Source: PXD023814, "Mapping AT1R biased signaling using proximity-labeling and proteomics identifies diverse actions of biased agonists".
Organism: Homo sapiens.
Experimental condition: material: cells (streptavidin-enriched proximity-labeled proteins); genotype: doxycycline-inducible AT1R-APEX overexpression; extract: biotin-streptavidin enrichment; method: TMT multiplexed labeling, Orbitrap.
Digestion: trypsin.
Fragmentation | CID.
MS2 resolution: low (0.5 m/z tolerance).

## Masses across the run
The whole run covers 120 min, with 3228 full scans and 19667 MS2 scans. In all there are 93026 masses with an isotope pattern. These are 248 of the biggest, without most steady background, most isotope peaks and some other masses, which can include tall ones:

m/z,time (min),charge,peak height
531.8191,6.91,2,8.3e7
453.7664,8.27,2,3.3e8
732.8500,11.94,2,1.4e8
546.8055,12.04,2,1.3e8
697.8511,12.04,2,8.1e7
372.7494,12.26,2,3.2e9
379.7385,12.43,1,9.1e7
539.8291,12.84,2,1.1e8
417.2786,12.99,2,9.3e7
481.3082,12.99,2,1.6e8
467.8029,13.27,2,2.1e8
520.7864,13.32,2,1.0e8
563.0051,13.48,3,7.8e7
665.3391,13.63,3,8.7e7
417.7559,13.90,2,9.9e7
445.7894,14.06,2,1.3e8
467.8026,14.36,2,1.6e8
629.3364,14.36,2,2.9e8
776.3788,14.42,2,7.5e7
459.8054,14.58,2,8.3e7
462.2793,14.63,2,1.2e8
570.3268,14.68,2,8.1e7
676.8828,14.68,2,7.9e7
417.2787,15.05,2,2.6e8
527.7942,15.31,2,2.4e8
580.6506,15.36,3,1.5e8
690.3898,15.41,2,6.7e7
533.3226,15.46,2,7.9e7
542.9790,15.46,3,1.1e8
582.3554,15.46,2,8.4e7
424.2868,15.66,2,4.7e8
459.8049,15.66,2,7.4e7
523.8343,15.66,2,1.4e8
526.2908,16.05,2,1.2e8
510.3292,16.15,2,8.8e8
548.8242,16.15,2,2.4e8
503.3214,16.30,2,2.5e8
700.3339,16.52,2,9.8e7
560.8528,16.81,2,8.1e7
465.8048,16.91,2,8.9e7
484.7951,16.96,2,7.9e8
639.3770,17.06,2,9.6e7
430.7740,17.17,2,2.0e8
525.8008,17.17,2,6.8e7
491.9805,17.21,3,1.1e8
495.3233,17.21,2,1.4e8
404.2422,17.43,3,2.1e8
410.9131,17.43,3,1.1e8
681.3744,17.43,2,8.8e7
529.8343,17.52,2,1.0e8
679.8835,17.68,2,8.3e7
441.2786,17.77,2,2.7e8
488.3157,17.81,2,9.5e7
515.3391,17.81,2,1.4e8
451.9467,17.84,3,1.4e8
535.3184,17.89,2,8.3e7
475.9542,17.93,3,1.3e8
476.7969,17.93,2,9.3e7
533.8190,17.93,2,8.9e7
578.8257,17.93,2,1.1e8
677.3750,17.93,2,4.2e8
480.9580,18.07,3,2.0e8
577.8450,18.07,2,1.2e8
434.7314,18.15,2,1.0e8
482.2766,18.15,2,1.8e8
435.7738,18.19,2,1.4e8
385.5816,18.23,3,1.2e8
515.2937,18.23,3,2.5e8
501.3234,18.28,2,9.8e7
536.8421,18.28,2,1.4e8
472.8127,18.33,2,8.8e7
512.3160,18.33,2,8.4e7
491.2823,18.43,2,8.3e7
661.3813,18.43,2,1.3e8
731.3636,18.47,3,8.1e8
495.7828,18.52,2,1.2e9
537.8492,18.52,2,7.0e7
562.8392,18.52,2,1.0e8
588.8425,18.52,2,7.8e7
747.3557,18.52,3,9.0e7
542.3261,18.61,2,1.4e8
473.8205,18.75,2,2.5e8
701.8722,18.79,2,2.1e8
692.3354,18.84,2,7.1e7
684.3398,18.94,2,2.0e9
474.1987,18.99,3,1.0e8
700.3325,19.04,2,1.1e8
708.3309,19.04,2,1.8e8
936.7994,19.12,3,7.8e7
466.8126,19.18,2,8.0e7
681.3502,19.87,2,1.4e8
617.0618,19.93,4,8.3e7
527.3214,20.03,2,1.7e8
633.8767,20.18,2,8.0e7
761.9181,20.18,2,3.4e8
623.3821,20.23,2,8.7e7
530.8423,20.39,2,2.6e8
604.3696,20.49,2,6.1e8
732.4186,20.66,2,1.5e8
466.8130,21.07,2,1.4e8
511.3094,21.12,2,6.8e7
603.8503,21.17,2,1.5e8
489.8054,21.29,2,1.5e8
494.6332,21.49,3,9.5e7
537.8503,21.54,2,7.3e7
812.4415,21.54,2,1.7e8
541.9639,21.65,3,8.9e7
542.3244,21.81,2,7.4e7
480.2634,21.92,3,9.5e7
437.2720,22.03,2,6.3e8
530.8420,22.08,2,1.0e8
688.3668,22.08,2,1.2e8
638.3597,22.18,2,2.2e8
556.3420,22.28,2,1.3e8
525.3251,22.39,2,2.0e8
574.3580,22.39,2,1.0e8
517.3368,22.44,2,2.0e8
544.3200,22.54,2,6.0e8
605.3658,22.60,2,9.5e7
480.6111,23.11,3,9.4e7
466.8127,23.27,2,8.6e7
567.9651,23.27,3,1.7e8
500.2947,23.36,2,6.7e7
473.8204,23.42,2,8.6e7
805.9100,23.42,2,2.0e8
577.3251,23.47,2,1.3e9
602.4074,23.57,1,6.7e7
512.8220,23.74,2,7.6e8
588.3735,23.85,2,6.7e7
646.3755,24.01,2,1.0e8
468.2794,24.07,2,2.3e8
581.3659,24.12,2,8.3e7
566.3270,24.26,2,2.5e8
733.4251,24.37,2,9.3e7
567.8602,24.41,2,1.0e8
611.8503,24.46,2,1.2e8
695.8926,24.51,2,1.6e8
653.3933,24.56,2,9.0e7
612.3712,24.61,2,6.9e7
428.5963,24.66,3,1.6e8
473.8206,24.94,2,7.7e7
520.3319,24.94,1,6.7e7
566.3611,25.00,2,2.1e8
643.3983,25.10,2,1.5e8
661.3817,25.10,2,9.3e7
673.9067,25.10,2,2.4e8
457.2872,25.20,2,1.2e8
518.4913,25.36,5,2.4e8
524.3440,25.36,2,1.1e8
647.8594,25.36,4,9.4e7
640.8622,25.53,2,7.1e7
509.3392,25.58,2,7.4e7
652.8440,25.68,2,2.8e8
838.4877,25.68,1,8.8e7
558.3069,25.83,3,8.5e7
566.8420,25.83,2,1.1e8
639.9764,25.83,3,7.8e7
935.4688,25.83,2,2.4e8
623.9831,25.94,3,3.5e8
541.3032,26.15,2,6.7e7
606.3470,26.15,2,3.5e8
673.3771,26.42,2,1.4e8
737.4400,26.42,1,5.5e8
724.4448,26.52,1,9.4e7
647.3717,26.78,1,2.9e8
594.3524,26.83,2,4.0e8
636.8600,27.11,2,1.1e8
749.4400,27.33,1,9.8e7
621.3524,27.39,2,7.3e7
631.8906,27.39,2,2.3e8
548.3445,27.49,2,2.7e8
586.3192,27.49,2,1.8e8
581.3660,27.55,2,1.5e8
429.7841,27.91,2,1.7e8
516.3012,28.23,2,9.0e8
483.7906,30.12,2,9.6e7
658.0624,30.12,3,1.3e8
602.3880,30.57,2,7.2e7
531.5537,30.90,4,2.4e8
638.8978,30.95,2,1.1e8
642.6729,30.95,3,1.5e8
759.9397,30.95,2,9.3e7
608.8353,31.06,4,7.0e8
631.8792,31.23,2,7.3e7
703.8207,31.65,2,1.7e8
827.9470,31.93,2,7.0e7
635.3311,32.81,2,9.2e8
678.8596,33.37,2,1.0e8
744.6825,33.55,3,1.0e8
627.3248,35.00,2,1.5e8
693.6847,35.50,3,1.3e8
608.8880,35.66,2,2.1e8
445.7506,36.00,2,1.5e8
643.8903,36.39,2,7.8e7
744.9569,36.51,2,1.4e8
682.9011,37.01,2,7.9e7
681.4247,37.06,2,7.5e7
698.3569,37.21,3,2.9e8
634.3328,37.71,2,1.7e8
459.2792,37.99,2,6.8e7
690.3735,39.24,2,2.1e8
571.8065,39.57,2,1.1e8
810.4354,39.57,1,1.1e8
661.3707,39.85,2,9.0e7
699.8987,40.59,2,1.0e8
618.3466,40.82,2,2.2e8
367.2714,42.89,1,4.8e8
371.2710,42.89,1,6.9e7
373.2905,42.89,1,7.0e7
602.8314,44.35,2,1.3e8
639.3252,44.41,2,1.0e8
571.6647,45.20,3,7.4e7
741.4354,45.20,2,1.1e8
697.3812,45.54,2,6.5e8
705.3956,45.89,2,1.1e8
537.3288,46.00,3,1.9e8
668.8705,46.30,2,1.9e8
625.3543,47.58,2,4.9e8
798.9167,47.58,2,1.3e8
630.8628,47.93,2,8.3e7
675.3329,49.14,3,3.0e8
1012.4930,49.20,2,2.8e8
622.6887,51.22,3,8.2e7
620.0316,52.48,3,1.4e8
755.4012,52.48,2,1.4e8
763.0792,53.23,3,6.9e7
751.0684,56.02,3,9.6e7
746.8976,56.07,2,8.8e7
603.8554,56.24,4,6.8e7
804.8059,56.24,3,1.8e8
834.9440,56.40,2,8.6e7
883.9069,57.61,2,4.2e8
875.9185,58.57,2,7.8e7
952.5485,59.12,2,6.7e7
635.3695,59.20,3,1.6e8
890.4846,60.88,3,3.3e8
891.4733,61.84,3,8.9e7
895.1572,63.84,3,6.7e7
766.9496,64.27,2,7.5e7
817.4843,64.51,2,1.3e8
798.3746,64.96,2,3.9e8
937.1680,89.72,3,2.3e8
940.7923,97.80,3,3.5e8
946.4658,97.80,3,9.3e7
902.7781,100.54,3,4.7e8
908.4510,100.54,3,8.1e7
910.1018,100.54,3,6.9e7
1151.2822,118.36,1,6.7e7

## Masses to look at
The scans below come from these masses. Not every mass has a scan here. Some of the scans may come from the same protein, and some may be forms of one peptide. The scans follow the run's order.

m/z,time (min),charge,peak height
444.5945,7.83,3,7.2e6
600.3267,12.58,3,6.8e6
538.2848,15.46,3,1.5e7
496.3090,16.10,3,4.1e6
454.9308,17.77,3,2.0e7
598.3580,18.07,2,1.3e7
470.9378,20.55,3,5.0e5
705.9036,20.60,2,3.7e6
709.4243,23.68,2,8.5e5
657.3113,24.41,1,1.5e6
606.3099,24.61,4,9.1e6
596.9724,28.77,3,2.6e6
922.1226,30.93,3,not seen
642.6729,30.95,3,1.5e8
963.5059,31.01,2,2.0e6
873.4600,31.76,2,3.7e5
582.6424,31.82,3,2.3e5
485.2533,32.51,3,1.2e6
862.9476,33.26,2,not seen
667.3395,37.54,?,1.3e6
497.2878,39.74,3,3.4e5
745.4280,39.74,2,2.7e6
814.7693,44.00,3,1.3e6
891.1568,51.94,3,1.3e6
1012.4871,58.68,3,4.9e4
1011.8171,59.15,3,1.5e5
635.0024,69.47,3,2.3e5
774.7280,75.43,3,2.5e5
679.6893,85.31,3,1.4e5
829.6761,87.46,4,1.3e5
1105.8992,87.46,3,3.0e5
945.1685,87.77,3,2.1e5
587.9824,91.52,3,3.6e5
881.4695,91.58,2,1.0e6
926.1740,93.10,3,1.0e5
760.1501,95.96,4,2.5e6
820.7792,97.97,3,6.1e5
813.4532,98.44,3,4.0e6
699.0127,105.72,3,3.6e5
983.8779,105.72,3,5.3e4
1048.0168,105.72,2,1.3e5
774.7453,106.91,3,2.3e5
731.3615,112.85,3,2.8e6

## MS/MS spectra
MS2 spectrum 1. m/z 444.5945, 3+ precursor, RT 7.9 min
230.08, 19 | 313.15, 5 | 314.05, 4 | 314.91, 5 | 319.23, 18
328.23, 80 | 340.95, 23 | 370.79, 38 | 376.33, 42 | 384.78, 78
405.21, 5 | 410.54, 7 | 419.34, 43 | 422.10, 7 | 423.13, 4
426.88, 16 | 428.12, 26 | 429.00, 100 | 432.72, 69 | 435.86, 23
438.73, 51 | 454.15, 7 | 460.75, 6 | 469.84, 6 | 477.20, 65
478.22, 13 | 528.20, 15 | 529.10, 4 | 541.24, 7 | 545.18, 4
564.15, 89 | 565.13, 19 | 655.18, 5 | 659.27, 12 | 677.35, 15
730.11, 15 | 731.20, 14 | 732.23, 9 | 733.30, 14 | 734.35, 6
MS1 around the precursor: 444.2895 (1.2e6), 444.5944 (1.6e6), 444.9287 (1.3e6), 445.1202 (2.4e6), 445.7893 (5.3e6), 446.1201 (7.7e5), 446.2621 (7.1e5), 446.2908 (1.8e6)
Ions assigned: 376.33 is y1 | 477.20 is y2 | 564.15 is y3 | 677.35 is y4 | 454.15 is b2 | 541.24 is b3 | 655.18 is b4 | 328.23 is b4++ | 384.78 is b5++ | 428.12 is b6++ | 319.23 is b4-H2O++ | 419.34 is b6-H2O++ | 469.84 is b7-H2O++ | 438.73 is parent-H2O+++ | 478.22 is y2 13C | 565.13 is y3 13C
Sequences that fit:
- [TMT6plex]-SHSNLSTK[TMT6plex] (confidence 99%)

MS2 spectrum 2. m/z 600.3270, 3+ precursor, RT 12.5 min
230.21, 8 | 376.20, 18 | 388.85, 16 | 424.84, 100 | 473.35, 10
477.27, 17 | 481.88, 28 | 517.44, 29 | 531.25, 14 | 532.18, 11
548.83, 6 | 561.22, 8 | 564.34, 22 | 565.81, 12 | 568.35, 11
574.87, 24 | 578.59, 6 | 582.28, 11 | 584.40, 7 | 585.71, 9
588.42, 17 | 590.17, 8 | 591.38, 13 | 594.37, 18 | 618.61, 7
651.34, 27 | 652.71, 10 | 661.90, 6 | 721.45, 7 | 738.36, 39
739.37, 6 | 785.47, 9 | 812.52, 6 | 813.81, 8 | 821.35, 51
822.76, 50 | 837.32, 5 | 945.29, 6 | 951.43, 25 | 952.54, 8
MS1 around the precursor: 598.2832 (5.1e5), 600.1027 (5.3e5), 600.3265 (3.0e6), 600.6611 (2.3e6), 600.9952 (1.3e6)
Ions assigned: 376.20 is y1 | 477.27 is y2 | 564.34 is y3 | 651.34 is y4 | 738.36 is y5 | 837.32 is y6 | 951.43 is y7 | 424.84 is b5++ | 481.88 is b6++ | 574.87 is b8++ | 618.61 is b9++ | 661.90 is b10++ | 721.45 is y5-NH3 | 568.35 is y9-H2O++ | 565.81 is b8-H2O++ | 531.25 is b7++ or b2-H2O | 594.37 is parent-H2O+++ | 739.37 is y5 13C | 952.54 is y7 13C
Sequences that fit:
- [TMT6plex]-YRPSDNVSSSTK[TMT6plex] (confidence 99%)

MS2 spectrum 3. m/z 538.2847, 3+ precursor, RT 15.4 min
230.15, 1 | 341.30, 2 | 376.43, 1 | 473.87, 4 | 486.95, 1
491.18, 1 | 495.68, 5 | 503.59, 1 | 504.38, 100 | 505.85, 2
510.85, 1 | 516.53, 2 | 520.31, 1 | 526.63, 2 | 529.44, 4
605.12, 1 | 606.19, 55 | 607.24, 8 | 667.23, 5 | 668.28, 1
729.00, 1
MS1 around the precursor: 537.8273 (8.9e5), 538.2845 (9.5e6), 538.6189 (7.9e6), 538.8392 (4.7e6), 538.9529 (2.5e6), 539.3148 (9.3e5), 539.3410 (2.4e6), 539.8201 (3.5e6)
Ions assigned: 667.23 is y7 | 504.38 is y10++ | 606.19 is b3 | 473.87 is b6++ | 607.24 is b3 13C | 668.28 is y7 13C
Sequences that fit:
- [TMT6plex]-NFDPSRPGPPSGR (confidence 65%)

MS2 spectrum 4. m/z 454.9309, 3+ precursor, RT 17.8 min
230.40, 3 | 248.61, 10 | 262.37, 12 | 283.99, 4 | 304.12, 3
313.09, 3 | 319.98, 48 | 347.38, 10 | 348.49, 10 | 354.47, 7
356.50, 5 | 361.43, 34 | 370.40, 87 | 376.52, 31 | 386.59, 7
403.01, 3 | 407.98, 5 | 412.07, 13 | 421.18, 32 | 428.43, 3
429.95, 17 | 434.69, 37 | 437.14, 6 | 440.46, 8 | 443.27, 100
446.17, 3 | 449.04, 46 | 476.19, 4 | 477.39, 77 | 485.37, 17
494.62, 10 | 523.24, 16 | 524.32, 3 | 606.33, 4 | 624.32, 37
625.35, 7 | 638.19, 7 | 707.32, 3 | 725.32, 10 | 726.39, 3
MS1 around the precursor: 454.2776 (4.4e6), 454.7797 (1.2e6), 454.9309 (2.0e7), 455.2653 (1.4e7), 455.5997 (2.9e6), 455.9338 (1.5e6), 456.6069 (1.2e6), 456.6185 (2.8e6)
Ions assigned: 477.39 is y2 | 624.32 is y3 | 725.32 is y4 | 421.18 is y5++ | 523.24 is b3 | 262.37 is b3++ | 638.19 is b4 | 319.98 is b4++ | 370.40 is b5++ | 494.62 is b7++ | 606.33 is y3-H2O | 434.69 is b6-H2O++ | 485.37 is b7-H2O++ | 412.07 is y5-H2O++ or y5-NH3++ | 449.04 is parent-H2O+++ | 524.32 is b3 13C | 625.35 is y3 13C | 726.39 is y4 13C
Sequences that fit:
- [TMT6plex]-VGHDTFTK[TMT6plex] (confidence 99%)

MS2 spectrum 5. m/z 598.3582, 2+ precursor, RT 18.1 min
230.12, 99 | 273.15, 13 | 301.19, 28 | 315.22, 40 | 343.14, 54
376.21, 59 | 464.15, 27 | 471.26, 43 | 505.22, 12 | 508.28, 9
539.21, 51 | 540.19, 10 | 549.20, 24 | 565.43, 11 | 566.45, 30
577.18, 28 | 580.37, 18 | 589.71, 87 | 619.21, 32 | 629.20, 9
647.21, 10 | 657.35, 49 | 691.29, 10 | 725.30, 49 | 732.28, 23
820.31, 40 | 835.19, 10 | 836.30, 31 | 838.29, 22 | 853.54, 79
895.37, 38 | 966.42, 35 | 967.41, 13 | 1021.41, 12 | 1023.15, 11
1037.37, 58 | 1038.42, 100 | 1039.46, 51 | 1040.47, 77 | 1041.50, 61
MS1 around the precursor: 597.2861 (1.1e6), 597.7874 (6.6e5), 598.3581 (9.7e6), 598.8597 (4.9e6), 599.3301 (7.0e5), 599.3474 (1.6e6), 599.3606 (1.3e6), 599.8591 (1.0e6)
Ions assigned: -
Sequences that fit: no confident match

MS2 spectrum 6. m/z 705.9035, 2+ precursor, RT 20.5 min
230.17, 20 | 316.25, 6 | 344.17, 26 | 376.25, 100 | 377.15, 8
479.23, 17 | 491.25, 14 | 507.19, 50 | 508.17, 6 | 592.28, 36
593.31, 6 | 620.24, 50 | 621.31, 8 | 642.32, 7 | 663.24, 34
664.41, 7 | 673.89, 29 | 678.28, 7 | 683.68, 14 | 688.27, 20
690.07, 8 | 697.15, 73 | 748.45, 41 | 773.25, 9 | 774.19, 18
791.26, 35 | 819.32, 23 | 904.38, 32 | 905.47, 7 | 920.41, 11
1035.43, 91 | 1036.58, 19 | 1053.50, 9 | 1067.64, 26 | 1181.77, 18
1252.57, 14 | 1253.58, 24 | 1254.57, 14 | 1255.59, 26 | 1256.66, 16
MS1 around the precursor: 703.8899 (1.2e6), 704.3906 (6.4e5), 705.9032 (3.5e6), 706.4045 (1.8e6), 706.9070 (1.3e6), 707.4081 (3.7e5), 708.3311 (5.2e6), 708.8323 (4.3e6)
Ions assigned: 376.25 is y1 | 491.25 is y2 | 663.24 is y4 | 791.26 is y5 | 904.38 is y6 | 1067.64 is y7 | 344.17 is b1 | 507.19 is b2 | 620.24 is b3 | 748.45 is b4 | 819.32 is b5 | 920.41 is b6 | 1035.43 is b7 | 773.25 is y5-H2O | 774.19 is y5-NH3 | 316.25 is a1 | 479.23 is a2 | 592.28 is y3 or a3 | 697.15 is parent-H2O++ | 377.15 is y1 13C | 508.17 is b2 13C | 621.31 is b3 13C | 664.41 is y4 13C | 905.47 is y6 13C | 1036.58 is b7 13C
Sequences that fit:
- [TMT6plex]-NYIQATDK[TMT6plex] (confidence 99%)

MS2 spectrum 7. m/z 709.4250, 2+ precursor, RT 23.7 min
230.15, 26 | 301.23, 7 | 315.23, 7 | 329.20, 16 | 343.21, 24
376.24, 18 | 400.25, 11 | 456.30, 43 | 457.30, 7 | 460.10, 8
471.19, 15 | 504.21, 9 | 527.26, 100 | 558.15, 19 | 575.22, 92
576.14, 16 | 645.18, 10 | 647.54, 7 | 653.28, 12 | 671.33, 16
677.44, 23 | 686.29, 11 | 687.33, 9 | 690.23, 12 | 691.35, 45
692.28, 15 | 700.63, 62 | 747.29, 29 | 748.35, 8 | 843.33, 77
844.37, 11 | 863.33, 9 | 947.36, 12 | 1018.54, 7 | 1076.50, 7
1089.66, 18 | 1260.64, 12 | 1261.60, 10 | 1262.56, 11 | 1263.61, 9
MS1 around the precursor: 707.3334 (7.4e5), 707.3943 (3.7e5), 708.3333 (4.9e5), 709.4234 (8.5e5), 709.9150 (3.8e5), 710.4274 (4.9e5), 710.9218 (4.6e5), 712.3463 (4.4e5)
Ions assigned: 376.24 is y1 | 504.21 is y2 | 575.22 is y3 | 690.23 is y4 | 747.29 is y5 | 947.36 is y7 | 1018.54 is y8 | 1089.66 is y9 | 329.20 is b1 | 400.25 is b2 | 471.19 is b3 | 558.15 is b4 | 671.33 is b5 | 843.33 is b7 | 653.28 is b5-H2O | 301.23 is a1 | 700.63 is parent-H2O++ | 576.14 is y3 13C | 748.35 is y5 13C | 844.37 is b7 13C
Sequences that fit:
- [TMT6plex]-VAASIGN[Deamidated]AQK[TMT6plex] (confidence 99%)

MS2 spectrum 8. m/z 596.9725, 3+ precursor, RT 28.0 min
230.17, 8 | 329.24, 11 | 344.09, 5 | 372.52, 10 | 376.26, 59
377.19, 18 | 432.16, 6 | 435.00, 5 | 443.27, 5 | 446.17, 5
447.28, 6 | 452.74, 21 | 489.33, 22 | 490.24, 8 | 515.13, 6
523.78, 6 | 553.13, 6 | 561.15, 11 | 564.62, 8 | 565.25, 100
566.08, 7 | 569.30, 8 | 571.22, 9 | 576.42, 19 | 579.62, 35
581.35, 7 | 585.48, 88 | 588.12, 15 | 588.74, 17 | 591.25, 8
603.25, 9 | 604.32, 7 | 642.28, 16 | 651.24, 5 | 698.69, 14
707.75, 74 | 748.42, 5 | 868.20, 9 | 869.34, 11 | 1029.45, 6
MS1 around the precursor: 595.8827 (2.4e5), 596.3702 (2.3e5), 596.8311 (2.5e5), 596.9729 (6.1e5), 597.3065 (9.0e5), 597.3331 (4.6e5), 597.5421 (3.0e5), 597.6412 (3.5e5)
Ions assigned: 376.26 is y1 | 489.33 is y2 | 603.25 is y3 | 569.30 is y8++ | 868.20 is b5 | 707.75 is b10++ | 452.74 is y6-NH3++ or y6-H2O++ | 698.69 is y10++ or b10-H2O++ | 591.25 is parent-H2O+++ | 377.19 is y1 13C | 490.24 is y2 13C
Sequences that fit:
- [TMT6plex]-YVC[Carbamidomethyl]TDC[Carbamidomethyl]GTNLK[TMT6plex] (confidence 99%)

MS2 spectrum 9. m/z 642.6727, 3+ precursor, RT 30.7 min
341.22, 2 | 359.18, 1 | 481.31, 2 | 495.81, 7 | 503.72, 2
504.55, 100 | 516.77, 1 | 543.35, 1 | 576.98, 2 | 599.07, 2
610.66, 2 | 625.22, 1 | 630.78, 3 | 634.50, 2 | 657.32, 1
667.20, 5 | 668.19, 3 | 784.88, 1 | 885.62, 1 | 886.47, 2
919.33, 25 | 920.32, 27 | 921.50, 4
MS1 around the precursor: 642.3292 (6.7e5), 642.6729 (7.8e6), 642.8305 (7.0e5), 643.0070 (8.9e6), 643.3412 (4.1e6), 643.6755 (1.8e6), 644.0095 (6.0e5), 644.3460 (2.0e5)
Ions assigned: 667.20 is y7 | 504.55 is y10++ | 919.33 is b6 | 630.78 is b9++
Sequences that fit:
- [TMT6plex]-ELANFDPSRPGPPSGR (confidence 90%)

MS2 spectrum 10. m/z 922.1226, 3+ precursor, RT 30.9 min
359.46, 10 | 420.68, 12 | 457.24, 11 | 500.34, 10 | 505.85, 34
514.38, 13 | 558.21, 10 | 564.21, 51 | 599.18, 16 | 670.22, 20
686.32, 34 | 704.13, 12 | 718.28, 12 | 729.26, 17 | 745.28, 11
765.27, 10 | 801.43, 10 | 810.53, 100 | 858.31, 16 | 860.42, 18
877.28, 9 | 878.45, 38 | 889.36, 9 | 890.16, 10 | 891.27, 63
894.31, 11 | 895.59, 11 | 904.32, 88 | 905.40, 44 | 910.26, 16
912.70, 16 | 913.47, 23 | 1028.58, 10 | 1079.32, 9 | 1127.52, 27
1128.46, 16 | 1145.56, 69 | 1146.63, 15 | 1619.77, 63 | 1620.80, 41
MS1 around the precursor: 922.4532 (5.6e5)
Ions assigned: 891.27 is y8 | 718.28 is y13++ | 1619.77 is y15 | 810.53 is y15++ | 910.26 is y17++ | 500.34 is b3 | 599.18 is b4 | 670.22 is b5 | 858.31 is b7 | 1145.56 is b10 | 801.43 is y15-H2O++ | 1127.52 is b10-H2O | 729.26 is a6 | 1128.46 is b10-H2O 13C | 1146.63 is b10 13C | 1620.80 is y15 13C
Sequences that fit:
- [TMT6plex]-AQAVASTSTVPSPSQTMPSC[Carbamidomethyl]TSPSR (confidence 90%)

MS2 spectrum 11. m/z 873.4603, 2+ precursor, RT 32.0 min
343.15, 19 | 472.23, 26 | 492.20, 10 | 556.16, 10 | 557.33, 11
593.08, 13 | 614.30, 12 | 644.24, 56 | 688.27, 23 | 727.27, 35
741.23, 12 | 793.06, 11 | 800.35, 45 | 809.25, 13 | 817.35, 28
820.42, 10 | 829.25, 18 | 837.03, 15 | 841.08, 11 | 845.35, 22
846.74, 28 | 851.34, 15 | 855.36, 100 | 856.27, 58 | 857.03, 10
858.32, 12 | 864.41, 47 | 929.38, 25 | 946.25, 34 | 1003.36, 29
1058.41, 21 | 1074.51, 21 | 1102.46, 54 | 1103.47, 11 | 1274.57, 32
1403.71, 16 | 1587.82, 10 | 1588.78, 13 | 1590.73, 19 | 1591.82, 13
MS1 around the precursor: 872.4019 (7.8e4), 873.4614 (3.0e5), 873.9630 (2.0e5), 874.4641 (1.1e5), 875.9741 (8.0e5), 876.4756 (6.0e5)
Ions assigned: 644.24 is y6 | 800.35 is y8 | 929.38 is y9 | 1058.41 is y10 | 1274.57 is y12 | 1403.71 is y13 | 343.15 is b1 | 472.23 is b2 | 688.27 is b4 | 817.35 is b5 | 946.25 is b6 | 1003.36 is b7 | 1102.46 is b8 | 864.41 is parent-H2O++ | 1103.47 is b8 13C
Sequences that fit:
- [TMT6plex]-LESEEEGVPSTAIR (confidence 99%)

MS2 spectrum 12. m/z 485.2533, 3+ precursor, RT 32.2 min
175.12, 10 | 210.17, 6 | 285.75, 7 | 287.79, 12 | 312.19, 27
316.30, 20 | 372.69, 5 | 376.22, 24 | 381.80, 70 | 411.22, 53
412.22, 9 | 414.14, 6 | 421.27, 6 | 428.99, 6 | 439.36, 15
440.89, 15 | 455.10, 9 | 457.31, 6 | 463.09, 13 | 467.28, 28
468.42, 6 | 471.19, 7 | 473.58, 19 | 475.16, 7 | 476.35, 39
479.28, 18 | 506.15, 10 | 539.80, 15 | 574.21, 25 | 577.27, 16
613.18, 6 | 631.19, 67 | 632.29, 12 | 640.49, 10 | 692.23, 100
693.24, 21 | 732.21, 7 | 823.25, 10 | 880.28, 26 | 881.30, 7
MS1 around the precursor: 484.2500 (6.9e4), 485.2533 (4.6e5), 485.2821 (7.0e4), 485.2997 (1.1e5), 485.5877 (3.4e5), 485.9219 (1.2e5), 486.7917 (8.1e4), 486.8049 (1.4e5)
Ions assigned: 175.12 is y1 | 312.19 is y2 | 411.22 is y3 | 574.21 is y4 | 287.79 is y4++ | 631.19 is y5 | 316.30 is y5++ | 381.80 is y6++ | 439.36 is y7++ | 475.16 is y8++ | 506.15 is b2 | 577.27 is b3 | 692.23 is b4 | 823.25 is b5 | 880.28 is b6 | 440.89 is b6++ | 640.49 is b9++ | 372.69 is y6-H2O++ | 479.28 is parent-H2O+++ | 632.29 is y5 13C | 693.24 is b4 13C | 881.30 is b6 13C
Sequences that fit:
- [TMT6plex]-YLADMGYVHR (confidence 99%)

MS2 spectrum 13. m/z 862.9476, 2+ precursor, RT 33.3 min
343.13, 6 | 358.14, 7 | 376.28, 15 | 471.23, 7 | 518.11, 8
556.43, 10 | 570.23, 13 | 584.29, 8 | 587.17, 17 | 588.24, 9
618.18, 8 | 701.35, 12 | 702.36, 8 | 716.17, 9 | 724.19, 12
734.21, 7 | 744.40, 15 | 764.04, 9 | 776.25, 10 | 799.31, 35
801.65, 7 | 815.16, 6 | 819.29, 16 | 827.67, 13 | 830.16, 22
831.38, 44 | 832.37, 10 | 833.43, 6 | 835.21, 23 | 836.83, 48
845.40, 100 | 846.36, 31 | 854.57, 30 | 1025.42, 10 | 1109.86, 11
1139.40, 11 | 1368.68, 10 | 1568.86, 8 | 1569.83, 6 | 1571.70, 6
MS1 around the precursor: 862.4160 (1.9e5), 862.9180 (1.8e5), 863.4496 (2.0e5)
Ions assigned: 376.28 is y1 | 587.17 is y3 | 701.35 is y4 | 830.16 is y5 | 518.11 is b2 | 764.04 is b4 | 570.23 is y3-NH3
Sequences that fit:
- [TMT6plex]-QC[Carbamidomethyl]VFMENPNK[TMT6plex] (confidence 99%)

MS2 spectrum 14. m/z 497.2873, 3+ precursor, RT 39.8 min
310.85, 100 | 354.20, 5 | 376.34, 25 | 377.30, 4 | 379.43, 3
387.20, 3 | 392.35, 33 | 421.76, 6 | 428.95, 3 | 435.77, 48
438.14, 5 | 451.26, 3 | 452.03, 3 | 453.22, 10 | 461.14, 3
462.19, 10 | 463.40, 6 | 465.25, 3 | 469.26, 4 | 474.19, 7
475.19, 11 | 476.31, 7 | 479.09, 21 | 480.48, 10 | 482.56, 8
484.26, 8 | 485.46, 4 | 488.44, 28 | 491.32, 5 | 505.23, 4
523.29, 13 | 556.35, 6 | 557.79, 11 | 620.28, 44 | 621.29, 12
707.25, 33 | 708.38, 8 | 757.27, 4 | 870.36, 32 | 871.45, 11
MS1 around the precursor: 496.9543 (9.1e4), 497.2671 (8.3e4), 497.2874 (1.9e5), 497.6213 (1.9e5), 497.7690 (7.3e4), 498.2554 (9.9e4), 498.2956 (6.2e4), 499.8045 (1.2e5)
Ions assigned: 376.34 is y1 | 523.29 is y2 | 620.28 is y3 | 310.85 is y3++ | 392.35 is y4++ | 707.25 is b5 | 354.20 is b5++ | 870.36 is b6 | 435.77 is b6++ | 484.26 is b7++ | 557.79 is b8++ | 475.19 is b7-H2O++ | 453.22 is a3 | 377.30 is y1 13C | 621.29 is y3 13C | 708.38 is b5 13C | 871.45 is b6 13C
Sequences that fit:
- [TMT6plex]-GPPPEYPFK[TMT6plex] (confidence 99%)

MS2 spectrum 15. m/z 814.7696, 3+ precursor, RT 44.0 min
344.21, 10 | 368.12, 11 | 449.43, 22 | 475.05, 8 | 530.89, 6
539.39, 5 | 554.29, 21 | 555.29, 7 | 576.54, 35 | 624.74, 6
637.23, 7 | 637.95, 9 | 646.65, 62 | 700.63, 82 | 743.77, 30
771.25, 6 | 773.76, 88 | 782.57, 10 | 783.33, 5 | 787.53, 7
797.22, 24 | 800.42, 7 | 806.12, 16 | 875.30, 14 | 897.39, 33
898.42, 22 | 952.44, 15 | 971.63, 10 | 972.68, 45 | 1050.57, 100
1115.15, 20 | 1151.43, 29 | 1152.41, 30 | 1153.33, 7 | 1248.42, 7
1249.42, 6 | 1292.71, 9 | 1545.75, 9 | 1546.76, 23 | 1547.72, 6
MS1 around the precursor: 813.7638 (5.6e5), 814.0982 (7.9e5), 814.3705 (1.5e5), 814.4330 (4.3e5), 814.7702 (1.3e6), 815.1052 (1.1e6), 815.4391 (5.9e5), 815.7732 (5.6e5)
Ions assigned: 1151.43 is y10 | 576.54 is y10++ | 1545.75 is y14 | 773.76 is y14++ | 952.44 is y15++ | 700.63 is y17+++ | 743.77 is y18+++ | 344.21 is b3 | 897.39 is b6 | 449.43 is b6++ | 646.65 is b10++ | 637.23 is b10-H2O++ | 800.42 is b13-H2O++ | 898.42 is b6 13C
Sequences that fit:
- TLEPVK[TMT6plex]PPTVPNDYMTSPAR (confidence 70%)

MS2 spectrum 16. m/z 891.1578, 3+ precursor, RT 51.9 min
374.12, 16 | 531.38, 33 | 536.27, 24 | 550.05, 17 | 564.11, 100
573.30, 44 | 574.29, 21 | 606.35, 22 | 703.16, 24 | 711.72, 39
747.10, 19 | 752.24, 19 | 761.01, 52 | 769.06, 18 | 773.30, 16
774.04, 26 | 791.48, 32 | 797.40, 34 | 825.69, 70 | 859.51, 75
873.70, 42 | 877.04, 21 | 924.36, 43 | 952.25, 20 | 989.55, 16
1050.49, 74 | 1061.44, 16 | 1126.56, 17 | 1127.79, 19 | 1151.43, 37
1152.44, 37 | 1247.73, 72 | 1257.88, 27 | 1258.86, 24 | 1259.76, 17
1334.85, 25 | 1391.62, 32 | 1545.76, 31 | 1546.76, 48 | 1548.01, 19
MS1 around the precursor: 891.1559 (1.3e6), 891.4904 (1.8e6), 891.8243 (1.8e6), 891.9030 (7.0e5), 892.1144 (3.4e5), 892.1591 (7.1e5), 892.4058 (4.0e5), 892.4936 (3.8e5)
Ions assigned: 531.38 is y5 | 825.69 is y7 | 1151.43 is y10 | 1545.76 is y14 | 773.30 is y14++ | 952.25 is y15++ | 1050.49 is y17++ | 573.30 is b3 | 1126.56 is b6 | 564.11 is b6++ | 711.72 is b9++ | 761.01 is b10++ | 924.36 is b13++ | 752.24 is b10-H2O++ | 574.29 is b3 13C
Sequences that fit:
- [TMT6plex]-TLEPVK[TMT6plex]PPTVPNDYMTSPAR (confidence 90%)

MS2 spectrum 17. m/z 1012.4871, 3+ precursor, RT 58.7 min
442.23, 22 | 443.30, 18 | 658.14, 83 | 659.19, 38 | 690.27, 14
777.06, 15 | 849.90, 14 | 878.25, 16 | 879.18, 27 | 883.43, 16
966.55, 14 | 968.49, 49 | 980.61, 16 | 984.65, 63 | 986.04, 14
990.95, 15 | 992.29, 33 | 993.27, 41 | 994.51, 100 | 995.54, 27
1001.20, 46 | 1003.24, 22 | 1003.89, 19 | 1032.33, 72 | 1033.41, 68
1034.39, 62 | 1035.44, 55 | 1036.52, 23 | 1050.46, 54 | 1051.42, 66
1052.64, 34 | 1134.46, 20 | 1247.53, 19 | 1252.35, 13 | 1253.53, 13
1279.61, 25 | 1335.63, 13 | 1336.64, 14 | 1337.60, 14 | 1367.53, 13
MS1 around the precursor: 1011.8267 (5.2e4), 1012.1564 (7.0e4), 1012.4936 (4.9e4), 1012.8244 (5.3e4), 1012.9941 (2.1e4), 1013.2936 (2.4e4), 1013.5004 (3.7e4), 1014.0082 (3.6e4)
Ions assigned: 658.14 is y6 | 878.25 is y8 | 1032.33 is y10 | 1252.35 is y12 | 1367.53 is y13 | 849.90 is y16++ | 992.29 is y19++ | 1050.46 is b8 | 1335.63 is b11 | 1001.20 is b17++ | 659.19 is y6 13C | 1253.53 is y12 13C | 1336.64 is b11 13C
Sequences that fit:
- [TMT6plex]-TPPPPAM[Oxidation]IPMGPAYN[Deamidated]GYPGGYPGDVDR at M+2 (confidence 70%)

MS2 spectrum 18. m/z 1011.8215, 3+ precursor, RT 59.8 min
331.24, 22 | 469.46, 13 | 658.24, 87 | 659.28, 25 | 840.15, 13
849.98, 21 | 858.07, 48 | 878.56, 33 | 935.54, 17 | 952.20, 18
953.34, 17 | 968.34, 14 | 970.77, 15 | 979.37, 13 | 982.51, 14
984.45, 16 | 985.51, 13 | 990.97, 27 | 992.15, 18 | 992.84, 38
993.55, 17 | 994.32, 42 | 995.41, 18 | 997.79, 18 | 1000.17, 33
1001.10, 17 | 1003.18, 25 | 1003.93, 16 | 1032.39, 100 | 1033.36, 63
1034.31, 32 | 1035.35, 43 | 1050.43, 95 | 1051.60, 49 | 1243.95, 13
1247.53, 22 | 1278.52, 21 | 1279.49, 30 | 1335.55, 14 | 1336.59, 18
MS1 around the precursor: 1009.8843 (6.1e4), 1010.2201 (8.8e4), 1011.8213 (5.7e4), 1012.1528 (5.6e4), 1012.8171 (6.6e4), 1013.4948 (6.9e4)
Ions assigned: 658.24 is y6 | 935.54 is y9 | 1032.39 is y10 | 331.24 is b1 | 469.46 is b7++ | 1050.43 is b8 | 1278.52 is b10 | 1335.55 is b11 | 659.28 is y6 13C | 1033.36 is y10 13C | 1051.60 is b8 13C
Sequences that fit:
- [TMT6plex]-TPPPPAM[Oxidation]IPMGPAYNGYPGGYPGDVDR at M+1 (confidence 75%)
- [TMT6plex]-TPPPPAM[Oxidation]IPMGPAYN[Deamidated]GYPGGYPGDVDR (confidence 10%)
- [TMT6plex]-TPPPPAMIPM[Oxidation]GPAYNGYPGGYPGDVDR at M+1 (confidence 5%)

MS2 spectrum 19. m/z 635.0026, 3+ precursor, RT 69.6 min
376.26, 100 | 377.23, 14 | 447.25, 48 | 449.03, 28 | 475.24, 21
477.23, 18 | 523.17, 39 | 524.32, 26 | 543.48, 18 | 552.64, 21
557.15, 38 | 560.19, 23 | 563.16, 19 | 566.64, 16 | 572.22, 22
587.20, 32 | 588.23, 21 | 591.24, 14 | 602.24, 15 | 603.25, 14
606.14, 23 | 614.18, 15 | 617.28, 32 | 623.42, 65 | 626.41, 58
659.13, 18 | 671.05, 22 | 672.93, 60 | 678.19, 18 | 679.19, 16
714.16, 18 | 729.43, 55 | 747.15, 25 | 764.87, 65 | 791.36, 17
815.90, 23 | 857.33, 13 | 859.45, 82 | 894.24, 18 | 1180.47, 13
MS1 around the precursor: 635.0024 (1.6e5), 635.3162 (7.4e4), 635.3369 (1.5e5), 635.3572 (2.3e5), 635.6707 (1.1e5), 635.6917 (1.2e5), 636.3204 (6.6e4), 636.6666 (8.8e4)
Ions assigned: 563.16 is y4 | 678.19 is y5 | 791.36 is y6 | 659.13 is y11++ | 587.20 is b3 | 449.03 is b6++ | 557.15 is b8++ | 671.05 is b10++
Sequences that fit:
- [TMT6plex]-PLFHGDSEIDQLFR (confidence 55%)

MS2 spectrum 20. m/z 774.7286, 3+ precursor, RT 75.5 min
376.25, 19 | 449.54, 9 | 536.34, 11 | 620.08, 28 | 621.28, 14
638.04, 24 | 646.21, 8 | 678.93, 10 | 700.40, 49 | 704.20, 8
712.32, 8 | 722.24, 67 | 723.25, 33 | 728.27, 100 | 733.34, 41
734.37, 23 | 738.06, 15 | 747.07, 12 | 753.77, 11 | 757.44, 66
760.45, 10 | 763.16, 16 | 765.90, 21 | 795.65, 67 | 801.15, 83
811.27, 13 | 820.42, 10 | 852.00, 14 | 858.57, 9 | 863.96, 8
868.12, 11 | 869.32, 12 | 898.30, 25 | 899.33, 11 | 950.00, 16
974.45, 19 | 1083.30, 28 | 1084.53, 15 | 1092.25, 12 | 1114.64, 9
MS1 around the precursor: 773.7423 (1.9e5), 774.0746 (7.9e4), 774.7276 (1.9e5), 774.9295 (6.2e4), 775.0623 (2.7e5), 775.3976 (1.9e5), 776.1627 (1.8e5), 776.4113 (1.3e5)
Ions assigned: 376.25 is y1 | 733.34 is y4 | 678.93 is y10++ | 801.15 is y12++ | 858.57 is y13++ | 722.24 is b4 | 869.32 is b5 | 738.06 is b11++ | 795.65 is b12++ | 852.00 is b13++ | 704.20 is b4-H2O | 723.25 is b4 13C | 734.37 is y4 13C
Sequences that fit:
- [TMT6plex]-TLYDFPGNDAEDLPFK[TMT6plex] + a sodium ion in place of a proton (+21.982 Da) (site open) (confidence 40%)

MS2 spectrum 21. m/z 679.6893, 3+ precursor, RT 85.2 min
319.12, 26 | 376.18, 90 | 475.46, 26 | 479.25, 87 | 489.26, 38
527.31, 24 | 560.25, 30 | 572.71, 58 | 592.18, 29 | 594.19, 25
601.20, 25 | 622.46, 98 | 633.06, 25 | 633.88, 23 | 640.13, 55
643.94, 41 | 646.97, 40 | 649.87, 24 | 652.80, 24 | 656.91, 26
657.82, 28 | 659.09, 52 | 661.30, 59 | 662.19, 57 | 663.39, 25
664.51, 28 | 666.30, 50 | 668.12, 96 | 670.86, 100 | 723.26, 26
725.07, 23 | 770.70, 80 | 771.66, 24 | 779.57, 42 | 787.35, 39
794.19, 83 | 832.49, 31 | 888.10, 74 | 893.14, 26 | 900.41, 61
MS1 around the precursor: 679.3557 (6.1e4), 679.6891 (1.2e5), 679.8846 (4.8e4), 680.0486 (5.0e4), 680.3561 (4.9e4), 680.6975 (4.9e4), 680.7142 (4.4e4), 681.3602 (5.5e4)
Ions assigned: 319.12 is y3 | 592.18 is y5 | 794.19 is y7 | 893.14 is y8 | 527.31 is b3 | 787.35 is b5 | 900.41 is b6 | 572.71 is b8++ | 622.46 is b9++ | 723.26 is b11++ | 670.86 is b10-H2O++
Sequences that fit:
- [TMT6plex]-PSIIFIDEVDSLC[Carbamidomethyl]GSR (confidence 99%)

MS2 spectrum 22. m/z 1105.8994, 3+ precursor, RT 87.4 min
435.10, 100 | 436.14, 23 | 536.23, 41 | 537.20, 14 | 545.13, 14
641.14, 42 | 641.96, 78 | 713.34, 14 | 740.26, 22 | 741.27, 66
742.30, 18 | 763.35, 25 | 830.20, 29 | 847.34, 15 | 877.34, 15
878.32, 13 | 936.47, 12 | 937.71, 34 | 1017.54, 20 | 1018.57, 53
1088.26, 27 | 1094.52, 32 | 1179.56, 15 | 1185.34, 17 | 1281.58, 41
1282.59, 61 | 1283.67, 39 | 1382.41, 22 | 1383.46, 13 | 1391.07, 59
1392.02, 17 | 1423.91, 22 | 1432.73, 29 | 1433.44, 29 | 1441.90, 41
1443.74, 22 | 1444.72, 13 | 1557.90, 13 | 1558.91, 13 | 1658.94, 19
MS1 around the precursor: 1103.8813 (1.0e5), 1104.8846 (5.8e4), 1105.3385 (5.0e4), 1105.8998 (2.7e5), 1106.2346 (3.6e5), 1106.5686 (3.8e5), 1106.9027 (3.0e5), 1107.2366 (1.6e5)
Ions assigned: 435.10 is y3 | 536.23 is y4 | 763.35 is y6 | 877.34 is y7 | 1281.58 is y11 | 1018.57 is y17++ | 545.13 is b3 | 741.27 is b5 | 937.71 is b7 | 1179.56 is b9 | 1443.74 is b11 | 1557.90 is b12 | 1658.94 is b13 | 830.20 is b13++ | 1391.07 is b23++ | 740.26 is y13-H2O++ | 641.14 is y11++ or b10++ | 436.14 is y3 13C | 537.20 is y4 13C | 742.30 is b5 13C | 1444.72 is b11 13C | 1558.91 is b12 13C
Sequences that fit:
- [TMT6plex]-N[Deamidated]SLPVPVLETYNTC[Carbamidomethyl]DTPPPLNNLTPYR (confidence 85%)
- [TMT6plex]-NSLPVPVLETYNTC[Carbamidomethyl]DTPPPLN[Deamidated]NLTPYR (confidence 10%)

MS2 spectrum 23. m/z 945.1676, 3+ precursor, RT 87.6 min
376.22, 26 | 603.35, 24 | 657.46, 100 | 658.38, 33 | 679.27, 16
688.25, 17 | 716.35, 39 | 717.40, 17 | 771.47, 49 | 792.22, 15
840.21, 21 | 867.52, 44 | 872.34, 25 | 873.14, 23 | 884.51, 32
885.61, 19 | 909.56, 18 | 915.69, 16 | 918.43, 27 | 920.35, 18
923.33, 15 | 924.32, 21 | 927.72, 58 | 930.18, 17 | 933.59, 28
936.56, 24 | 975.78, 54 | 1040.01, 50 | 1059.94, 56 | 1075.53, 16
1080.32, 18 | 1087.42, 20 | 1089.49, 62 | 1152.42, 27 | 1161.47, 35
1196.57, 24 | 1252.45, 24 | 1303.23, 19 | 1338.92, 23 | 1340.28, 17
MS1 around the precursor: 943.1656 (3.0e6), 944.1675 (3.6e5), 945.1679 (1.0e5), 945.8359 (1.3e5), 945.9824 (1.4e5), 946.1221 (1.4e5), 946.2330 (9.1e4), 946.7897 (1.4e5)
Ions assigned: 376.22 is y1 | 657.46 is y4 | 884.51 is y6 | 1059.94 is y17++ | 1196.57 is y19++ | 603.35 is b3 | 716.35 is b4 | 792.22 is b12++ | 918.43 is b14++ | 975.78 is b15++ | 1089.49 is b17++ | 867.52 is y6-NH3 | 658.38 is y4 13C | 717.40 is b4 13C | 885.61 is y6 13C
Sequences that fit:
- [TMT6plex]-NVC[Carbamidomethyl]LPPEMEVALTEDQVPALK[TMT6plex], carrying a sodium ion in place of a proton (+21.982 Da) at an undetermined site (confidence 40%)

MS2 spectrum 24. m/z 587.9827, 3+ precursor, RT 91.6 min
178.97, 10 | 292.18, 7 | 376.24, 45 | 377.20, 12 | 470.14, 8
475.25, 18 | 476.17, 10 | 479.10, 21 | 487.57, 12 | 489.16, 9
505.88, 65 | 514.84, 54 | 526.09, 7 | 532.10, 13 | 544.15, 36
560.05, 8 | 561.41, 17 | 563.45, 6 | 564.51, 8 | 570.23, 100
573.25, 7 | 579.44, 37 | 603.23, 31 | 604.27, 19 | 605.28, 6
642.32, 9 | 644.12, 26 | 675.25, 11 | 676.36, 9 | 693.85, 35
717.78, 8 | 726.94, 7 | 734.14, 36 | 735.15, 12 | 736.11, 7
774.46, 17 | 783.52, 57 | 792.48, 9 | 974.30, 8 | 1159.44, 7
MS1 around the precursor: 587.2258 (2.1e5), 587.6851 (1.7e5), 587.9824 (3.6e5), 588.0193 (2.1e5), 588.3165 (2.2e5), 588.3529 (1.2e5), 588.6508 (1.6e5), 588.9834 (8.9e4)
Ions assigned: 178.97 is y1 | 292.18 is y2 | 603.23 is y5 | 734.14 is y6 | 642.32 is b4 | 479.10 is b7++ | 514.84 is b8++ | 1159.44 is b9 | 792.48 is b13++ | 489.16 is y4-NH3 | 470.14 is b7-H2O++ | 505.88 is b8-H2O++ | 726.94 is b12-H2O++ | 783.52 is b13-H2O++ | 735.15 is y6 13C
Sequences that fit:
- [TMT6plex]-IADIVDTAMPITIC[Carbamidomethyl] (confidence 85%)

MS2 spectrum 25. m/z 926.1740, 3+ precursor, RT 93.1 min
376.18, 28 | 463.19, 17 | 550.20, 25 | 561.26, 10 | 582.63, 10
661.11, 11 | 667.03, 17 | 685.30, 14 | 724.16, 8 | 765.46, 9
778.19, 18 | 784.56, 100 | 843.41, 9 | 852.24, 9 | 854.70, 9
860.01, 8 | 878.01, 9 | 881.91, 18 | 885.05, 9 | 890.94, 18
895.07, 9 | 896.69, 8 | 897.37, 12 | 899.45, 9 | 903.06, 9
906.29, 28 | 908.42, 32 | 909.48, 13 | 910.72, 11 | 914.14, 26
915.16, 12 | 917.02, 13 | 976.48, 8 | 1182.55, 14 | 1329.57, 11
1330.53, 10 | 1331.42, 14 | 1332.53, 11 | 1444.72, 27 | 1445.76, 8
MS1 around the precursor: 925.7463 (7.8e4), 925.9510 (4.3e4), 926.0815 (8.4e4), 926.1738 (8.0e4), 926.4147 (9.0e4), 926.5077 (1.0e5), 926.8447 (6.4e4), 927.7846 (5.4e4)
Ions assigned: 376.18 is y1 | 463.19 is y2 | 550.20 is y3 | 778.19 is y5 | 906.29 is y6 | 724.16 is y11++ | 854.70 is y13++ | 685.30 is b5 | 784.56 is b6 | 1182.55 is b10 | 1329.57 is b11 | 1444.72 is b12 | 1330.53 is b11 13C | 1445.76 is b12 13C
Sequences that fit:
- [TMT6plex]-AN[Deamidated]GIVVPSTIFDPSELQDLSSK[TMT6plex] (confidence 90%)

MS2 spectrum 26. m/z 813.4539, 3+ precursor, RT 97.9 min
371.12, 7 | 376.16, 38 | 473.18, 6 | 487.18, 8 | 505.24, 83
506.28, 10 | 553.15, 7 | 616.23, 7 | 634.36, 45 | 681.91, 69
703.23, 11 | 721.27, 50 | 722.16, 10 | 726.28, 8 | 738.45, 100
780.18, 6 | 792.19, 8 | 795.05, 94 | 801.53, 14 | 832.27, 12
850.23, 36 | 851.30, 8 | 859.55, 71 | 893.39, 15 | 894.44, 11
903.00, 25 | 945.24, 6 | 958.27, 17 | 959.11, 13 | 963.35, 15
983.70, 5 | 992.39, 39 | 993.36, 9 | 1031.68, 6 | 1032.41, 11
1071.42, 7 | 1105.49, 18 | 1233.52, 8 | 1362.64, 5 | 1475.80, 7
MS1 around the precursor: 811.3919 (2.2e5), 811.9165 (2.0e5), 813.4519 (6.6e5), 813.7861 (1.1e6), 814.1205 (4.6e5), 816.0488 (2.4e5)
Ions assigned: 376.16 is y1 | 505.24 is y2 | 634.36 is y3 | 721.27 is y4 | 850.23 is y5 | 963.35 is y6 | 780.18 is b5 | 893.39 is b6 | 992.39 is b7 | 1105.49 is b8 | 553.15 is b8++ | 1233.52 is b9 | 1362.64 is b10 | 681.91 is b10++ | 1475.80 is b11 | 738.45 is b11++ | 795.05 is b12++ | 859.55 is b13++ | 903.00 is b14++ | 487.18 is y2-H2O | 703.23 is y4-H2O | 832.27 is y5-H2O | 473.18 is y6-H2O++ | 958.27 is b15-H2O++ | 506.28 is y2 13C | 722.16 is y4 13C | 851.30 is y5 13C | 894.44 is b6 13C | 993.36 is b7 13C
Sequences that fit:
- [TMT6plex]-QSTSFLVLQEILESEEK[TMT6plex] (confidence 99%)

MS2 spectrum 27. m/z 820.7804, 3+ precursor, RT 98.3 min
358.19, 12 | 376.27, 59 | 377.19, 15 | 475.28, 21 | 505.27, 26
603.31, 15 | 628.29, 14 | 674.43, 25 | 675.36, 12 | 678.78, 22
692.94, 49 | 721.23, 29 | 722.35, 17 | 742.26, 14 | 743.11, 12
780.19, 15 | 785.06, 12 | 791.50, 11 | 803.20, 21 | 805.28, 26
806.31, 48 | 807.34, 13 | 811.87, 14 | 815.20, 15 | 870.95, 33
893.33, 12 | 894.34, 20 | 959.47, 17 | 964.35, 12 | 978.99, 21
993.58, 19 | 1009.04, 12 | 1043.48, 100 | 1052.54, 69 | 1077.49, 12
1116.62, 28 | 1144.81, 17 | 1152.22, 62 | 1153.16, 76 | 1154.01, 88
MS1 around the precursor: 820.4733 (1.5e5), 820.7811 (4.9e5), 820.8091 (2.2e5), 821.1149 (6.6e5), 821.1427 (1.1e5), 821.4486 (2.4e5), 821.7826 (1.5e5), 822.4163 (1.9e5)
Relative to scan 26, this peptide measures about 21.98 Da heavier. The peaks in common include that scan's b5, b6, y1, y2 and y4. Shifted by that mass, divided by the ion's charge: scan 26's b10++ to 692.94, b12++ to 806.31, b13++ to 870.95.
Ions assigned: 376.27 is y1 | 505.27 is y2 | 721.23 is y4 | 678.78 is y9++ | 1009.04 is y15++ | 1052.54 is y16++ | 358.19 is b1 | 780.19 is b5 | 893.33 is b6 | 692.94 is b10++ | 806.31 is b12++ | 870.95 is b13++ | 978.99 is b15++ | 1043.48 is b16++ | 377.19 is y1 13C | 722.35 is y4 13C
Sequences that fit:
- [TMT6plex]-QSTSFLVLQEILESEEK[TMT6plex] and a sodium ion in place of a proton (+21.982 Da), position not fixed by the fragments (confidence 90%)

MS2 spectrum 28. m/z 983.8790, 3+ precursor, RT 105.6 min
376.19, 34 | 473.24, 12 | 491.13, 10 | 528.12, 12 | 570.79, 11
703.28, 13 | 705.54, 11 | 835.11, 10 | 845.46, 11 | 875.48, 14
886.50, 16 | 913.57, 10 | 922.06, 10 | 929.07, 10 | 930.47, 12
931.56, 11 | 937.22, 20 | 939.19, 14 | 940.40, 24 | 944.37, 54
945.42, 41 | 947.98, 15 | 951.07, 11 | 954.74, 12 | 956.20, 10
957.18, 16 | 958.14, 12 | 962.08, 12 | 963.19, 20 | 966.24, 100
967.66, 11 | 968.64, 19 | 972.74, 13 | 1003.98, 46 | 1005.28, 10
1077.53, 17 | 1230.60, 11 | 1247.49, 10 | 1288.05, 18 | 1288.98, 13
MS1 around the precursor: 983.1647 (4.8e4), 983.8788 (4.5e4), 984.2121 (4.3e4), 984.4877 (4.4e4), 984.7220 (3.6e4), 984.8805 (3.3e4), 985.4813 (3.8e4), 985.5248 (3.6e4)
Ions assigned: 376.19 is y1 | 491.13 is y2 | 703.28 is y4 | 1077.53 is y8 | 944.37 is y16++ | 1247.49 is y22++ | 528.12 is b4 | 966.24 is b8 | 937.22 is b17++ | 1230.60 is b23++ | 1288.05 is b24++ | 473.24 is y2-H2O
Sequences that fit:
- [TMT6plex]-GVAALTSDPAVQAIVLDTASDVLDK[TMT6plex] plus a sodium ion in place of a proton (+21.982 Da), site not determined (confidence 40%)

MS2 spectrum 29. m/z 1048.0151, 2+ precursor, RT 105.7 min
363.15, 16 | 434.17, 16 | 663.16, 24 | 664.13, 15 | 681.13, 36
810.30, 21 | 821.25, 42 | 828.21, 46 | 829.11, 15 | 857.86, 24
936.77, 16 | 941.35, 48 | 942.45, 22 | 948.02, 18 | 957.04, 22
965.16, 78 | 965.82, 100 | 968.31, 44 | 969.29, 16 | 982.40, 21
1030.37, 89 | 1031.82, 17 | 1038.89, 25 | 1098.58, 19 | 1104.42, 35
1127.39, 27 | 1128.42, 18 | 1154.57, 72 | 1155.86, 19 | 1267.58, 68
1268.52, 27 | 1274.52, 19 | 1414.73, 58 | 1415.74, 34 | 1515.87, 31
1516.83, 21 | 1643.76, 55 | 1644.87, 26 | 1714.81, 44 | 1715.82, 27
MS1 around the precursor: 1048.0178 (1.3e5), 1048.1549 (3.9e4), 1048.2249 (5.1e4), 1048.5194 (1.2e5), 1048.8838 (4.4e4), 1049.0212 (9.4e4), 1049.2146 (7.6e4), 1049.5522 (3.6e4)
Ions assigned: 681.13 is y6 | 828.21 is y7 | 941.35 is y8 | 1127.39 is y10 | 1274.52 is y11 | 821.25 is b5 | 968.31 is b6 | 1154.57 is b8 | 1267.58 is b9 | 1414.73 is b10 | 1515.87 is b11 | 1643.76 is b12 | 1714.81 is b13 | 363.15 is y3-H2O | 434.17 is y4-H2O | 663.16 is y6-H2O | 810.30 is y7-H2O | 1038.89 is parent-H2O++ | 829.11 is y7 13C | 942.45 is y8 13C | 969.29 is b6 13C | 1128.42 is y10 13C | 1268.52 is b9 13C | 1415.74 is b10 13C | 1516.83 is b11 13C | 1644.87 is b12 13C | 1715.82 is b13 13C
Sequences that fit:
- [TMT6plex]-YAEDIFGELFTQANTF (confidence 99%)

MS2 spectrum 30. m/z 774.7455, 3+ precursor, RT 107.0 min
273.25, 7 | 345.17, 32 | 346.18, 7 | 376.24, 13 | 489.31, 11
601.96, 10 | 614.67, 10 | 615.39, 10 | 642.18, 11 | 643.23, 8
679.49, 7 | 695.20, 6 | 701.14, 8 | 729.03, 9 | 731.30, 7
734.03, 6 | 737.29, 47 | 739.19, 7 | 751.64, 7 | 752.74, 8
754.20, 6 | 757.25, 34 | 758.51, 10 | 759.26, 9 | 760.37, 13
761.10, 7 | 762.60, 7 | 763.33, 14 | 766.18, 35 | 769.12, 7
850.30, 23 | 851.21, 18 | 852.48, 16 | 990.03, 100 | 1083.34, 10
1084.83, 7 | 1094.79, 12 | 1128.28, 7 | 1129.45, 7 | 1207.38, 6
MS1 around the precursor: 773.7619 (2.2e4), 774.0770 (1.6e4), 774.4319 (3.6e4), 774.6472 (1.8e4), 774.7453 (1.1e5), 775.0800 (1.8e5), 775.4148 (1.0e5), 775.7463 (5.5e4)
Ions assigned: -
Sequences that fit: no peptide assigned

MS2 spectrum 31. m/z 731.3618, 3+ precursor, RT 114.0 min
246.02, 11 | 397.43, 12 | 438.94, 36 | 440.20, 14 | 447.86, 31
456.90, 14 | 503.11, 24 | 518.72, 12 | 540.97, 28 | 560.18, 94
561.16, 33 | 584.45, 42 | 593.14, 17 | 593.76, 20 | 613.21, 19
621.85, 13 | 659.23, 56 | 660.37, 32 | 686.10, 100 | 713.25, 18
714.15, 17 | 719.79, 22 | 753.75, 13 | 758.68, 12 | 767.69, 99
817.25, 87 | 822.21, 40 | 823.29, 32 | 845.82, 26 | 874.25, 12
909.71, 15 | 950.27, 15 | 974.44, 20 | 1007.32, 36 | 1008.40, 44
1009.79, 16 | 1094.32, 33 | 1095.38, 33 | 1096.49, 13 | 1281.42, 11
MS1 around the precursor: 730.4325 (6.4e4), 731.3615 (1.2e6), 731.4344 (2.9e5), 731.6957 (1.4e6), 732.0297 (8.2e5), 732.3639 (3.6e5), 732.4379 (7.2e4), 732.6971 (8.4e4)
Ions assigned: 246.02 is y2 | 503.11 is y5 | 560.18 is y6 | 659.23 is y7 | 822.21 is y8 | 950.27 is y9 | 1007.32 is y10 | 1094.32 is y11 | 456.90 is b7++ | 593.14 is b9++ | 621.85 is b10++ | 686.10 is b11++ | 767.69 is b12++ | 817.25 is b13++ | 845.82 is b14++ | 874.25 is b15++ | 909.71 is b16++ | 974.44 is b17++ | 1009.79 is b18++ | 613.21 is b10-NH3++ or b10-H2O++ | 758.68 is b12-NH3++ or b12-H2O++ | 561.16 is y6 13C | 660.37 is y7 13C
Sequences that fit:
- [TMT6plex]-NAHSATTWSGQYVGGAEAR (confidence 99%)

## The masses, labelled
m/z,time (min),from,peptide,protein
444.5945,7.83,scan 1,[TMT6plex]-SHSNLSTK[TMT6plex],AGTR1
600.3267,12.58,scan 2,[TMT6plex]-YRPSDNVSSSTK[TMT6plex],AGTR1
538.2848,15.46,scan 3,[TMT6plex]-NFDPSRPGPPSGR (uncertain),"LSR, if the peptide is right"
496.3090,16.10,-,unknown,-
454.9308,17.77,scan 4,[TMT6plex]-VGHDTFTK[TMT6plex],"Streptavidin (P22629) of Streptomyces avidinii, a contaminant"
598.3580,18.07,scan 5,unknown,-
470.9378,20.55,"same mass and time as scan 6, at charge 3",[TMT6plex]-NYIQATDK[TMT6plex],ABI1
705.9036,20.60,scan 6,[TMT6plex]-NYIQATDK[TMT6plex],ABI1
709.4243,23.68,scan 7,[TMT6plex]-VAASIGN[Deamidated]AQK[TMT6plex],PDLIM1
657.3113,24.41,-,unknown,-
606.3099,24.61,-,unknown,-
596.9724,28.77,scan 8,[TMT6plex]-YVC[Carbamidomethyl]TDC[Carbamidomethyl]GTNLK[TMT6plex],PDLIM1
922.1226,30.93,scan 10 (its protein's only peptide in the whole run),[TMT6plex]-AQAVASTSTVPSPSQTMPSC[Carbamidomethyl]TSPSR,ZFAND2B (rests on one peptide)
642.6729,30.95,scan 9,[TMT6plex]-ELANFDPSRPGPPSGR,LSR
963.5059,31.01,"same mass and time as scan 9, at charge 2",[TMT6plex]-ELANFDPSRPGPPSGR,LSR
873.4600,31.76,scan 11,[TMT6plex]-LESEEEGVPSTAIR,CDK1
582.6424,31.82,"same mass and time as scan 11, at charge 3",[TMT6plex]-LESEEEGVPSTAIR,CDK1
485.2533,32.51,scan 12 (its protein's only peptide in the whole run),[TMT6plex]-YLADMGYVHR,EPHA7 (rests on one peptide)
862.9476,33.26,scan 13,[TMT6plex]-QC[Carbamidomethyl]VFMENPNK[TMT6plex],C2CD5
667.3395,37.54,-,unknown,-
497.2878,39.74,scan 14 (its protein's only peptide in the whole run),[TMT6plex]-GPPPEYPFK[TMT6plex],AMOTL1 (or a close relative) (rests on one peptide)
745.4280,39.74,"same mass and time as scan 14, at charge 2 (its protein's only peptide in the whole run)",[TMT6plex]-GPPPEYPFK[TMT6plex],AMOTL1 (or a close relative) (rests on one peptide)
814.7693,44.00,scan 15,TLEPVK[TMT6plex]PPTVPNDYMTSPAR (uncertain),"ABI1, if the peptide is right"
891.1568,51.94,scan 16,[TMT6plex]-TLEPVK[TMT6plex]PPTVPNDYMTSPAR,ABI1
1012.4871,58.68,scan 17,[TMT6plex]-TPPPPAM[Oxidation]IPMGPAYN[Deamidated]GYPGGYPGDVDR at M+2 (uncertain),"LSR, if the peptide is right"
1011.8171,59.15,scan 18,[TMT6plex]-TPPPPAM[Oxidation]IPMGPAYNGYPGGYPGDVDR at M+1 (modification uncertain),LSR
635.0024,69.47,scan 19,[TMT6plex]-PLFHGDSEIDQLFR (uncertain),"CDK1, if the peptide is right"
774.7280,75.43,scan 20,"[TMT6plex]-TLYDFPGNDAEDLPFK[TMT6plex], carrying a sodium ion in place of a proton (+21.982 Da) at an undetermined site (only a guess)","CRKL, if the peptide is right"
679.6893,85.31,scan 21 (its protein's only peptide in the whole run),[TMT6plex]-PSIIFIDEVDSLC[Carbamidomethyl]GSR,VPS4A (rests on one peptide)
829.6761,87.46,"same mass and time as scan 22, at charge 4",[TMT6plex]-N[Deamidated]SLPVPVLETYNTC[Carbamidomethyl]DTPPPLNNLTPYR (site uncertain),WASF2
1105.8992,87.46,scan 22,[TMT6plex]-N[Deamidated]SLPVPVLETYNTC[Carbamidomethyl]DTPPPLNNLTPYR (site uncertain),WASF2
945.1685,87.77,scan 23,[TMT6plex]-NVC[Carbamidomethyl]LPPEMEVALTEDQVPALK[TMT6plex] with a sodium ion in place of a proton (+21.982 Da) (unlocalised) (only a guess),"MAP4, if the peptide is right"
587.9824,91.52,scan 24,[TMT6plex]-IADIVDTAMPITIC[Carbamidomethyl],AGTR1
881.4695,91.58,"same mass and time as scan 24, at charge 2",[TMT6plex]-IADIVDTAMPITIC[Carbamidomethyl],AGTR1
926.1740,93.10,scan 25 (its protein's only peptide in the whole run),[TMT6plex]-AN[Deamidated]GIVVPSTIFDPSELQDLSSK[TMT6plex],SLC22A5 (rests on one peptide)
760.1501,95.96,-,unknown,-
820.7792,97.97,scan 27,[TMT6plex]-QSTSFLVLQEILESEEK[TMT6plex] with a sodium ion in place of a proton (+21.982 Da) (unlocalised),PDLIM1
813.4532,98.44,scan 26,[TMT6plex]-QSTSFLVLQEILESEEK[TMT6plex],PDLIM1
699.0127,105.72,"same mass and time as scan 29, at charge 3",[TMT6plex]-YAEDIFGELFTQANTF,WASF2
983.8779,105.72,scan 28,"[TMT6plex]-GVAALTSDPAVQAIVLDTASDVLDK[TMT6plex] plus a sodium ion in place of a proton (+21.982 Da), site not determined (only a guess)","TLN1, if the peptide is right"
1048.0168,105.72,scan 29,[TMT6plex]-YAEDIFGELFTQANTF,WASF2
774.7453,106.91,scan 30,unknown,-
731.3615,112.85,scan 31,[TMT6plex]-NAHSATTWSGQYVGGAEAR,"Streptavidin (P22629) of Streptomyces avidinii, a contaminant"

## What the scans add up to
- Scans 1, 2 and 24: 3 peptides of Type-1 angiotensin II receptor (AGTR1, P30556). These scans cover residues 276-289, 326-333 and 339-350 of its 359 residues.
- Scans 4 and 31: 2 peptides of Streptavidin (P22629, Streptomyces avidinii), a common contaminant. These scans cover residues 109-127 and 149-156 of its 183 residues.
- Scans 6 and 16: 2 peptides of Abl interactor 1 (ABI1, Q8IZP0). These scans cover residues 36-43 and 200-219 of its 508 residues. Scan 15 may belong here too.
- Scans 7, 8, 26 and 27: 3 peptides of PDZ and LIM domain protein 1 (PDLIM1, O00151). These scans cover residues 212-228, 247-256 and 284-294 of its 329 residues.
- Scans 9 and 18: 2 peptides of Lipolysis-stimulated lipoprotein receptor (LSR, Q86X29). These scans cover residues 336-362 and 411-426 of its 649 residues. Scans 3 and 17 may belong here too.
- Scans 22 and 29: 2 peptides of Actin-binding protein WASF2 (WASF2, Q9Y6W5). These scans cover residues 46-61 and 114-140 of its 498 residues.